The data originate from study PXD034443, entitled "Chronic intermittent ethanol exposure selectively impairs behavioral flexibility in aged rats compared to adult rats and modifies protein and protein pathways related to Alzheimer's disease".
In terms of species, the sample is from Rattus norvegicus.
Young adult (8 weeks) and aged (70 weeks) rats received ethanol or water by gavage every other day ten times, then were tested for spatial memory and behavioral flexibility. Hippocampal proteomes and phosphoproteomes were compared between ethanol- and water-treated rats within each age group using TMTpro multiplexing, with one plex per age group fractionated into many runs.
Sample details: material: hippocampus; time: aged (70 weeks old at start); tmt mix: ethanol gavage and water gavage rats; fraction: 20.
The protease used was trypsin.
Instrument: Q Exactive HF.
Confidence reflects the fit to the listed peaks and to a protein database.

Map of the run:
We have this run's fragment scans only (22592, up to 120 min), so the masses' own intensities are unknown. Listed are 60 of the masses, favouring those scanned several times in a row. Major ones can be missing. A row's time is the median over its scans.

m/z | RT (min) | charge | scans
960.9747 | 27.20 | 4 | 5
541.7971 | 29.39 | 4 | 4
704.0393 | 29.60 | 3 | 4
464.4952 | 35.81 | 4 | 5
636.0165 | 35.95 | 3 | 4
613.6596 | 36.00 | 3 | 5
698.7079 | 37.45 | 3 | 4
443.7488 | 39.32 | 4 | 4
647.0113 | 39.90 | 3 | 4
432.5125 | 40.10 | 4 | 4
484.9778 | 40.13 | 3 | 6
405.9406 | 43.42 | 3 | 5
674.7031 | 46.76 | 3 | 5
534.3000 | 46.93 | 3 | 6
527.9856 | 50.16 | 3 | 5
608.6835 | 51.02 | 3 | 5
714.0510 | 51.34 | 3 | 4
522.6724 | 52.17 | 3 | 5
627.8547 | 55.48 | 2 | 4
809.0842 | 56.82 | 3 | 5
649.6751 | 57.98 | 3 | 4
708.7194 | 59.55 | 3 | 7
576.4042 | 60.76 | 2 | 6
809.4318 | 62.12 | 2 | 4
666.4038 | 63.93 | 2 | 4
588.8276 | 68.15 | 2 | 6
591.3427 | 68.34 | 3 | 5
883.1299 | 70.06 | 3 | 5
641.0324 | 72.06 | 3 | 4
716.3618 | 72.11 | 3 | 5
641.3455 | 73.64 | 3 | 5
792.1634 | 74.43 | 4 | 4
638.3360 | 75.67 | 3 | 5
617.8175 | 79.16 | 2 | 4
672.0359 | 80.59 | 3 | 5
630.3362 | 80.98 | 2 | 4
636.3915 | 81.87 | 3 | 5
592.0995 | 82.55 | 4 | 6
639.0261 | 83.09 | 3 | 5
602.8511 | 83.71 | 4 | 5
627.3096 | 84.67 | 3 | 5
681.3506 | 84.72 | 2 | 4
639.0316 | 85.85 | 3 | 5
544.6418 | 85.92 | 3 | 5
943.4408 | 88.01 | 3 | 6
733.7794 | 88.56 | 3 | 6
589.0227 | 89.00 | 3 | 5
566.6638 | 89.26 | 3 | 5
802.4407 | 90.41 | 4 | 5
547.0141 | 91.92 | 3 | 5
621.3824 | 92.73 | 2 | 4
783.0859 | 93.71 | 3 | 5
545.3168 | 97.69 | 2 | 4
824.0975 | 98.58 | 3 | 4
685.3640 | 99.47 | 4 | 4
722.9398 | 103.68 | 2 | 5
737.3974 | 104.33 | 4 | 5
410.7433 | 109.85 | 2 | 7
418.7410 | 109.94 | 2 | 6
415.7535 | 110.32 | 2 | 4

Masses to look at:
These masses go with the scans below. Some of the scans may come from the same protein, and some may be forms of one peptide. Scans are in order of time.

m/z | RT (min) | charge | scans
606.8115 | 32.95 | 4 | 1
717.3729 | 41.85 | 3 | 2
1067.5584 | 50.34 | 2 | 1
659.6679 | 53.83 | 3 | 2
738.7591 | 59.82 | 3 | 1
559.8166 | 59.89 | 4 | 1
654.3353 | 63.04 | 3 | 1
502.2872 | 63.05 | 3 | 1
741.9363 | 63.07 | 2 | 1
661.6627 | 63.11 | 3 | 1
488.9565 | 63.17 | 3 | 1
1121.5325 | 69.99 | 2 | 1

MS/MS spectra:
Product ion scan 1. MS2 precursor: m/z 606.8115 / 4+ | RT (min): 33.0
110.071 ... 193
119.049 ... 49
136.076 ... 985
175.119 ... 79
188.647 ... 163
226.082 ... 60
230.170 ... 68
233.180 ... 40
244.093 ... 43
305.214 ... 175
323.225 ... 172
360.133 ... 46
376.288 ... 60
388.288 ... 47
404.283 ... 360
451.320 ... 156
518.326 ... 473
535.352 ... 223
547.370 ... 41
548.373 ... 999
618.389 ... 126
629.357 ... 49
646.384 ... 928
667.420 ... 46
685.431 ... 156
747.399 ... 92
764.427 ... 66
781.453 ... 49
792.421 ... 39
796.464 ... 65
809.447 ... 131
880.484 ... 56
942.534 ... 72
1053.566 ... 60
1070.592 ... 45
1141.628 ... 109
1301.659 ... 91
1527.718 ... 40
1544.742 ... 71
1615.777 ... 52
Peptide: (+304.21)-VNQYANEC(+57.02)AQEQHPK(+304.21) - 99%
From: a variant or close relative of Spectrin alpha chain, non-erythrocytic 1 (Sptan1, P16086)
Peak labels:
m/z 451.320: y1+
m/z 548.373: y2+
m/z 685.431: y3+
m/z 942.534: y5+
m/z 1070.592: y6+
m/z 1141.628: y7+
m/z 1301.659: y8+
m/z 1544.742: y10+
m/z 1615.777: y11+
m/z 404.283: b1+
m/z 518.326: b2+
m/z 646.384: b3+
m/z 809.447: b4+
m/z 880.484: b5+
m/z 667.420: y3-H2O+
m/z 796.464: y4-NH3+
m/z 1053.566: y6-NH3+
m/z 1527.718: y10-NH3+
m/z 629.357: b3-NH3+
m/z 792.421: b4-NH3+
m/z 376.288: a1+
m/z 618.389: a3+
m/z 781.453: a4+
m/z 226.082: int NE-H2O
m/z 244.093: int NE
m/z 360.133: int C(+57.02)AQ
m/z 110.071: immonium H
m/z 136.076: immonium Y
m/z 305.214: whole tag

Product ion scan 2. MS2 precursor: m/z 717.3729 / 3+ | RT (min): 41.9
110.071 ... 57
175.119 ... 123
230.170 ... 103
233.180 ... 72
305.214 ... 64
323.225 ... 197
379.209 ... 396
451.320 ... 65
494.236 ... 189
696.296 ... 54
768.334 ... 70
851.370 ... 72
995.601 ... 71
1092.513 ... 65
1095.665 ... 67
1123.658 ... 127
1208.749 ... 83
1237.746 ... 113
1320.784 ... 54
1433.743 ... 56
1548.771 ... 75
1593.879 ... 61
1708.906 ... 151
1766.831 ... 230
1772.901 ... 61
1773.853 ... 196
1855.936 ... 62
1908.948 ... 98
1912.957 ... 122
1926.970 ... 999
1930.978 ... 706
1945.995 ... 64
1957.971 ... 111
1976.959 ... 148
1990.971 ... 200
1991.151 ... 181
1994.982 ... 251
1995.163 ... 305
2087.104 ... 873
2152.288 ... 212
Peptide: (+304.21)-EK(+304.21)EQLM(+15.99)ASDDFGR - 90%
From: Spectrin alpha chain, non-erythrocytic 1 (Sptan1, P16086)
Peak labels:
m/z 175.119: y1+
m/z 379.209: y3+
m/z 494.236: y4+
m/z 696.296: y6+
m/z 995.601: b3+
m/z 1123.658: b4+
m/z 1957.971: b12-H2O+
m/z 1095.665: a4+
m/z 305.214: whole tag

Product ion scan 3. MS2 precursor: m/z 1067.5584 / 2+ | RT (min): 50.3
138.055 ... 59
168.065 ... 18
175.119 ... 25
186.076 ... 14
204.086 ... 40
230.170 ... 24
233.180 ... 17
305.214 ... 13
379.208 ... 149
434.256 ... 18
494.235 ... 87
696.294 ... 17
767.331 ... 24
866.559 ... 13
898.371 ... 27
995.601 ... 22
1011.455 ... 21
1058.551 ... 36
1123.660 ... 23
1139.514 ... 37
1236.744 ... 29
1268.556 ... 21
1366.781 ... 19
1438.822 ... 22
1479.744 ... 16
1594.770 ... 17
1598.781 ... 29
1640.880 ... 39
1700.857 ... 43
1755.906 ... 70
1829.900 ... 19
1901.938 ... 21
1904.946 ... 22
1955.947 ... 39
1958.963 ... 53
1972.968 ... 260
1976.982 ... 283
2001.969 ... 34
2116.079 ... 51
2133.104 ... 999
Relative to scan 2, this peptide measures about 15.99 Da lighter. Recurring here: that scan's b3+, b4+, y1+, y3+, y4+ and y6+.
Peptide: (+304.21)-EK(+304.21)EQLMASDDFGR - 99%
From: Spectrin alpha chain, non-erythrocytic 1 (Sptan1, P16086)
Peak labels:
m/z 175.119: y1+
m/z 379.208: y3+
m/z 494.235: y4+
m/z 696.294: y6+
m/z 767.331: y7+
m/z 898.371: y8+
m/z 1011.455: y9+
m/z 1139.514: y10+
m/z 1268.556: y11+
m/z 1700.857: y12+
m/z 434.256: b1+
m/z 866.559: b2+
m/z 995.601: b3+
m/z 1123.660: b4+
m/z 1236.744: b5+
m/z 1438.822: b7+
m/z 1640.880: b9+
m/z 1755.906: b10+
m/z 1058.551: precursor-H2O++
m/z 305.214: whole tag

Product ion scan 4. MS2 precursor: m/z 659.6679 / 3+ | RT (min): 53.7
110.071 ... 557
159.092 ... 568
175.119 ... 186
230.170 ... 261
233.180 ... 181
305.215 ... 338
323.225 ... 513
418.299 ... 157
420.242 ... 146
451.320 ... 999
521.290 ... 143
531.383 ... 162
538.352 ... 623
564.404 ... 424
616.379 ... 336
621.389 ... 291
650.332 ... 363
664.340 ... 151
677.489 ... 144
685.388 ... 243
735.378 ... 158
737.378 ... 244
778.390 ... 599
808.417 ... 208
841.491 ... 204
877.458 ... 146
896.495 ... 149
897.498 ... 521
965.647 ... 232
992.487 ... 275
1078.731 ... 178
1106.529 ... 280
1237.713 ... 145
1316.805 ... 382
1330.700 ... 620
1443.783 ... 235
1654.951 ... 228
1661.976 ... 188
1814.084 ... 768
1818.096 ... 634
Peptide: (+304.21)-DTEQVDNWM(+15.99)SK(+304.21) - 99%
From: Spectrin alpha chain, non-erythrocytic 1 (Sptan1, P16086)
Peak labels:
m/z 451.320: y1+
m/z 538.352: y2+
m/z 685.388: y3+
m/z 664.340: y8++
m/z 420.242: b1+
m/z 521.290: b2+
m/z 650.332: b3+
m/z 778.390: b4+
m/z 877.458: b5+
m/z 992.487: b6+
m/z 1106.529: b7+
m/z 621.389: y3-CH4SO+
m/z 159.092: immonium W
m/z 305.215: whole tag

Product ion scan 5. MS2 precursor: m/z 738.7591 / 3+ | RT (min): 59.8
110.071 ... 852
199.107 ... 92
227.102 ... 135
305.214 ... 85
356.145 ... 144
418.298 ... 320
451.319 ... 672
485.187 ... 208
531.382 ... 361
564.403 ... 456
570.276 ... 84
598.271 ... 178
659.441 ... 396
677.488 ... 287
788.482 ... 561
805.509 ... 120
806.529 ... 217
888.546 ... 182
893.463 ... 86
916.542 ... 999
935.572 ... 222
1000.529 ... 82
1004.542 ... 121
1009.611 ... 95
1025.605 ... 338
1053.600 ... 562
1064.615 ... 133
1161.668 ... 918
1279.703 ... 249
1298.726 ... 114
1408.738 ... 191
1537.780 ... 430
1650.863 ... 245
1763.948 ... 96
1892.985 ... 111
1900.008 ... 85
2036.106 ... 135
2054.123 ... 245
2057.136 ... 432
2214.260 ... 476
Peptide: (+304.21)-LIQEQHPEEELIK(+304.21) - 99%
From: Spectrin alpha chain, non-erythrocytic 1 (Sptan1, P16086)
Peak labels:
m/z 451.319: y1+
m/z 564.403: y2+
m/z 677.488: y3+
m/z 806.529: y4+
m/z 935.572: y5+
m/z 1064.615: y6+
m/z 1161.668: y7+
m/z 1298.726: y8+
m/z 418.298: b1+
m/z 531.382: b2+
m/z 659.441: b3+
m/z 788.482: b4+
m/z 916.542: b5+
m/z 1053.600: b6+
m/z 1279.703: b8+
m/z 1408.738: b9+
m/z 1537.780: b10+
m/z 1650.863: b11+
m/z 1763.948: b12+
m/z 888.546: a5+
m/z 1025.605: a6+
m/z 2214.260: precursor+
m/z 199.107: int PE-CO
m/z 227.102: int PE
m/z 356.145: int PEE
m/z 485.187: int PEEE
m/z 598.271: int PEEEL
m/z 110.071: immonium H
m/z 305.214: whole tag

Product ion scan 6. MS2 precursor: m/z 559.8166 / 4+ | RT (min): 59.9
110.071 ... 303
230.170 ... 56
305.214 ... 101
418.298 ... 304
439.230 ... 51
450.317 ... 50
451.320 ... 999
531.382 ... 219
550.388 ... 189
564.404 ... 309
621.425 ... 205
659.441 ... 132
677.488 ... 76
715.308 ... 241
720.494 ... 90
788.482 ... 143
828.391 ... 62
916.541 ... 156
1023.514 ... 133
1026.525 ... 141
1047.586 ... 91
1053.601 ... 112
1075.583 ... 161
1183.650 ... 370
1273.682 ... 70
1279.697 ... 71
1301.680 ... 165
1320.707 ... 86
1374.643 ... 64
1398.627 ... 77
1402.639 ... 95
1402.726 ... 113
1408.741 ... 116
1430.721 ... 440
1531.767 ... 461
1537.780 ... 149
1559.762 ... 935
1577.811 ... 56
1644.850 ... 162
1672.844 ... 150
Relative to scan 5, the neutral mass is about 21.98 Da heavier. Recurring here: that scan's b2+, b3+, b4+, b5+, b6+, y1+, y2+ and y3+. Shifted by that mass: scan 5's b8+ to 1301.680, b9+ to 1430.721, b10+ to 1559.762, b11+ to 1672.844, y7+ to 1183.650.
Peptide: (+304.21)-LIQEQHPEEELIK(+304.21) plus a sodium ion in place of a proton (+21.982 Da), site not determined - 90%
From: Spectrin alpha chain, non-erythrocytic 1 (Sptan1, P16086)
Peak labels:
m/z 451.320: y1+
m/z 564.404: y2+
m/z 677.488: y3+
m/z 1183.650: y7+
m/z 1320.707: y8+
m/z 1577.811: y10+
m/z 418.298: b1+
m/z 531.382: b2+
m/z 659.441: b3+
m/z 788.482: b4+
m/z 916.541: b5+
m/z 1053.601: b6+
m/z 1301.680: b8+
m/z 1430.721: b9+
m/z 1559.762: b10+
m/z 1672.844: b11+
m/z 1273.682: a8+
m/z 1402.726: a9+
m/z 1531.767: a10+
m/z 1644.850: a11+
m/z 110.071: immonium H
m/z 305.214: whole tag

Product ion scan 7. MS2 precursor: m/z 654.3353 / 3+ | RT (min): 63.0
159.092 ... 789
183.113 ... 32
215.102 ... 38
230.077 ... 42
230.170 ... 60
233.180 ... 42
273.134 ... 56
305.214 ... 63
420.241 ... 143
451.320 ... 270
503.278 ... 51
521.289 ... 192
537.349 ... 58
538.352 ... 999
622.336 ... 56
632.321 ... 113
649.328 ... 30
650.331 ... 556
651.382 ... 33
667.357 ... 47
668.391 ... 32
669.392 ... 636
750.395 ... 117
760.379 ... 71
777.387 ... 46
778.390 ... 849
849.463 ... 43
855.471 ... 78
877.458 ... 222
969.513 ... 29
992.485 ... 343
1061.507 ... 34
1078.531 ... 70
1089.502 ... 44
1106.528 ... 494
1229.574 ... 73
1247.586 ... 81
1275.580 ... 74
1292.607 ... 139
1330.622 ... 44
Against scan 4, the neutral mass is about 16.00 Da lighter. The peaks in common include scan 4's b2+, b3+, b4+, b5+, b6+, b7+, y1+ and y2+. Moved by the same mass: that scan's y3+ to 669.392.
Peptide: (+304.21)-DTEQVDNWMSK(+304.21) - 99%
From: Spectrin alpha chain, non-erythrocytic 1 (Sptan1, P16086)
Peak labels:
m/z 451.320: y1+
m/z 538.352: y2+
m/z 669.392: y3+
m/z 855.471: y4+
m/z 969.513: y5+
m/z 420.241: b1+
m/z 521.289: b2+
m/z 650.331: b3+
m/z 778.390: b4+
m/z 877.458: b5+
m/z 992.485: b6+
m/z 1106.528: b7+
m/z 1292.607: b8+
m/z 651.382: y3-H2O+
m/z 503.278: b2-H2O+
m/z 632.321: b3-H2O+
m/z 760.379: b4-H2O+
m/z 1089.502: b7-NH3+
m/z 1275.580: b8-NH3+
m/z 622.336: a3+
m/z 750.395: a4+
m/z 849.463: a5+
m/z 1078.531: a7+
m/z 215.102: int VD
m/z 230.077: int DN
m/z 159.092: immonium W
m/z 305.214: whole tag

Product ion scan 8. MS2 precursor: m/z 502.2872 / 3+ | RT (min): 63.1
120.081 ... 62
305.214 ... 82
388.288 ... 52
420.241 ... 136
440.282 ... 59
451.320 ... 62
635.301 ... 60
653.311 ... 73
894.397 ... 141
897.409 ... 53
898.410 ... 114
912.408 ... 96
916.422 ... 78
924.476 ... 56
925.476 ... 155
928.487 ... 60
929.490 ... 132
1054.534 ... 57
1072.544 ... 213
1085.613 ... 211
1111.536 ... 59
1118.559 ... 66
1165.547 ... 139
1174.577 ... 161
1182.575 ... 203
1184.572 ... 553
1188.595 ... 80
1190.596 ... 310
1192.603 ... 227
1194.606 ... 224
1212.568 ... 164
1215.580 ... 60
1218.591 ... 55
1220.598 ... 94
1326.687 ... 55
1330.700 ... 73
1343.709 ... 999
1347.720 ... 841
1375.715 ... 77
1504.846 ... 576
Peptide: none found

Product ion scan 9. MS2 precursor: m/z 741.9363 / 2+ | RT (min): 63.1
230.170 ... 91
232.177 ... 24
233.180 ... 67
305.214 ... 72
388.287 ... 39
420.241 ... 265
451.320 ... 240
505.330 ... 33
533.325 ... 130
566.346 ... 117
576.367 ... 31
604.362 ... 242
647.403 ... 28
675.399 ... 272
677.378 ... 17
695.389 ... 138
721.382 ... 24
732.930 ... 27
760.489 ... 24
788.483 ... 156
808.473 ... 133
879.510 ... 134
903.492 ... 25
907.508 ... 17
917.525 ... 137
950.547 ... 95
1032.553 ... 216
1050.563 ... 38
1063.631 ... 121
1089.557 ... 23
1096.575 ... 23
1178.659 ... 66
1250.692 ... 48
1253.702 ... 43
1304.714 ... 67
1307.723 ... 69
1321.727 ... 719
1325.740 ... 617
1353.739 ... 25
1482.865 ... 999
Peptide: (+304.21)-DLAALEDK(+304.21) - 99%
From: Spectrin alpha chain, non-erythrocytic 1 (Sptan1, P16086)
Peak labels:
m/z 451.320: y1+
m/z 566.346: y2+
m/z 695.389: y3+
m/z 808.473: y4+
m/z 879.510: y5+
m/z 950.547: y6+
m/z 1063.631: y7+
m/z 420.241: b1+
m/z 533.325: b2+
m/z 604.362: b3+
m/z 675.399: b4+
m/z 788.483: b5+
m/z 917.525: b6+
m/z 1032.553: b7+
m/z 677.378: y3-H2O+
m/z 505.330: a2+
m/z 576.367: a3+
m/z 647.403: a4+
m/z 760.489: a5+
m/z 732.930: precursor-H2O++
m/z 1482.865: precursor+
m/z 305.214: whole tag

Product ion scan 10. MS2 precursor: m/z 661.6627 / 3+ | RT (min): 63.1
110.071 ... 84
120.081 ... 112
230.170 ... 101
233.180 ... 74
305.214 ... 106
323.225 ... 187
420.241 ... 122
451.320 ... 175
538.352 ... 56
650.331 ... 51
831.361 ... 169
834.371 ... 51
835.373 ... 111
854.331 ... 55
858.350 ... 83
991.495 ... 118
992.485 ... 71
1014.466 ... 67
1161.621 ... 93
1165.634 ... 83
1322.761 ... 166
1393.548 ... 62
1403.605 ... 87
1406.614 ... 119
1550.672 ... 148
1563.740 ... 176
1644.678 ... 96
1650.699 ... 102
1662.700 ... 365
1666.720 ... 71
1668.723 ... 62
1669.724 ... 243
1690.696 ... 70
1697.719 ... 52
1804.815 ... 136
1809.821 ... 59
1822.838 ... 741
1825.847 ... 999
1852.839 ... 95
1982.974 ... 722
Peptide: (+304.21)-DTEQVDNWMSK(+304.21) and a sodium ion in place of a proton (+21.982 Da), position not fixed by the fragments - 40%
From: Spectrin alpha chain, non-erythrocytic 1 (Sptan1, P16086), if the peptide is right
Peak labels:
m/z 451.320: y1+
m/z 538.352: y2+
m/z 1563.740: y10+
m/z 420.241: b1+
m/z 650.331: b3+
m/z 1014.466: b6+
m/z 1982.974: precursor+
m/z 305.214: whole tag

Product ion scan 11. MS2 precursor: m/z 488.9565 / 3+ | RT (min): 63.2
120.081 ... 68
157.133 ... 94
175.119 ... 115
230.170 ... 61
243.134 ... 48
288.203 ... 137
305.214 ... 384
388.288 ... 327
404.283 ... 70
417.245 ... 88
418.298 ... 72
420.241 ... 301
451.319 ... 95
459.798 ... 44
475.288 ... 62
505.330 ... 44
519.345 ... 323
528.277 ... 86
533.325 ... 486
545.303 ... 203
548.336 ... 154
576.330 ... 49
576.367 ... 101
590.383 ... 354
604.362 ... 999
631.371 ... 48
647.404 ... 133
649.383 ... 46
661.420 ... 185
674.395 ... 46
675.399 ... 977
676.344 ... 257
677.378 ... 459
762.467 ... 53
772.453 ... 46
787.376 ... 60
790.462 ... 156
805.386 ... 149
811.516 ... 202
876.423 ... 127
Compared with scan 9, this peptide measures about 18.01 Da lighter. Shared peaks include that scan's b1+, b2+, b3+, b4+ and y1+. Moved by the same mass: that scan's y2+ to 548.336, y3+ to 677.378, y4+ to 790.462.
Peptide: (+304.21)-DLAALED(-18.01)K(+304.21) - 85%
From: Spectrin alpha chain, non-erythrocytic 1 (Sptan1, P16086)
Peak labels:
m/z 451.319: y1+
m/z 548.336: y2+
m/z 677.378: y3+
m/z 790.462: y4+
m/z 420.241: b1+
m/z 533.325: b2+
m/z 604.362: b3+
m/z 675.399: b4+
m/z 772.453: y4-H2O+
m/z 505.330: a2+
m/z 576.367: a3+
m/z 647.404: a4+
m/z 243.134: int LE
m/z 305.214: whole tag

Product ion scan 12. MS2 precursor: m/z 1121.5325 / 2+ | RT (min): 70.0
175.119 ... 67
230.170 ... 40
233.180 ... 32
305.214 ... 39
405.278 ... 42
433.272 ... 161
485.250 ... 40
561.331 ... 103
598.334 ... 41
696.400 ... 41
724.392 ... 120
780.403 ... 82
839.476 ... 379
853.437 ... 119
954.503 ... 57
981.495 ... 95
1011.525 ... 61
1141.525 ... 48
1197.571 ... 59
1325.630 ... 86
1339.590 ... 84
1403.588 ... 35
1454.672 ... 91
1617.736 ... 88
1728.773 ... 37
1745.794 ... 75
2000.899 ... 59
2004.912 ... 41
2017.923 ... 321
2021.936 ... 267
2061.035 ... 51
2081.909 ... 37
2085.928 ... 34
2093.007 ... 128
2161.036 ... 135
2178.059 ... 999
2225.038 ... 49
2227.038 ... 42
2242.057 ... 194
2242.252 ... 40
Peptide: (+304.21)-QQYEQC(+57.02)M(+15.99)DLQLFYR - 99%
From: Spectrin alpha chain, non-erythrocytic 1 (Sptan1, P16086)
Peak labels:
m/z 175.119: y1+
m/z 485.250: y3+
m/z 598.334: y4+
m/z 839.476: y6+
m/z 954.503: y7+
m/z 433.272: b1+
m/z 561.331: b2+
m/z 724.392: b3+
m/z 853.437: b4+
m/z 981.495: b5+
m/z 1141.525: b6+
m/z 1403.588: b8+
m/z 1197.571: y9-CH4SO+
m/z 1325.630: y10-CH4SO+
m/z 1454.672: y11-CH4SO+
m/z 1617.736: y12-CH4SO+
m/z 1745.794: y13-CH4SO+
m/z 1339.590: b8-CH4SO+
m/z 405.278: a1+
m/z 696.400: a3+
m/z 2242.057: precursor+
m/z 305.214: whole tag

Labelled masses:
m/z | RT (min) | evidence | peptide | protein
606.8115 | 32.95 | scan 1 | (+304.21)-VNQYANEC(+57.02)AQEQHPK(+304.21) | a variant or close relative of Sptan1
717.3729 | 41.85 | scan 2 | (+304.21)-EK(+304.21)EQLM(+15.99)ASDDFGR | Sptan1
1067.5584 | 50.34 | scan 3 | (+304.21)-EK(+304.21)EQLMASDDFGR | Sptan1
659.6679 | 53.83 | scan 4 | (+304.21)-DTEQVDNWM(+15.99)SK(+304.21) | Sptan1
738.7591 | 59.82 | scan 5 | (+304.21)-LIQEQHPEEELIK(+304.21) | Sptan1
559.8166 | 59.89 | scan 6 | (+304.21)-LIQEQHPEEELIK(+304.21) and a sodium ion in place of a proton (+21.982 Da), position not fixed by the fragments | Sptan1
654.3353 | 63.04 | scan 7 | (+304.21)-DTEQVDNWMSK(+304.21) | Sptan1
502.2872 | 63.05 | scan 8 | unlabelled | -
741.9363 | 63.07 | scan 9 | (+304.21)-DLAALEDK(+304.21) | Sptan1
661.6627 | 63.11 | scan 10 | (+304.21)-DTEQVDNWMSK(+304.21) with a sodium ion in place of a proton (+21.982 Da) (unlocalised) (only a guess) | Sptan1, if the peptide is right
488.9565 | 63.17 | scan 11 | (+304.21)-DLAALED(-18.01)K(+304.21) | Sptan1
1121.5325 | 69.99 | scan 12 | (+304.21)-QQYEQC(+57.02)M(+15.99)DLQLFYR | Sptan1

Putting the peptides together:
- Scans 1, 2, 3, 4, 5, 6, 7, 9, 11 and 12: 6 peptides of Spectrin alpha chain, non-erythrocytic 1 (Sptan1, P16086) or of its close relatives. Scan 10 may belong here too.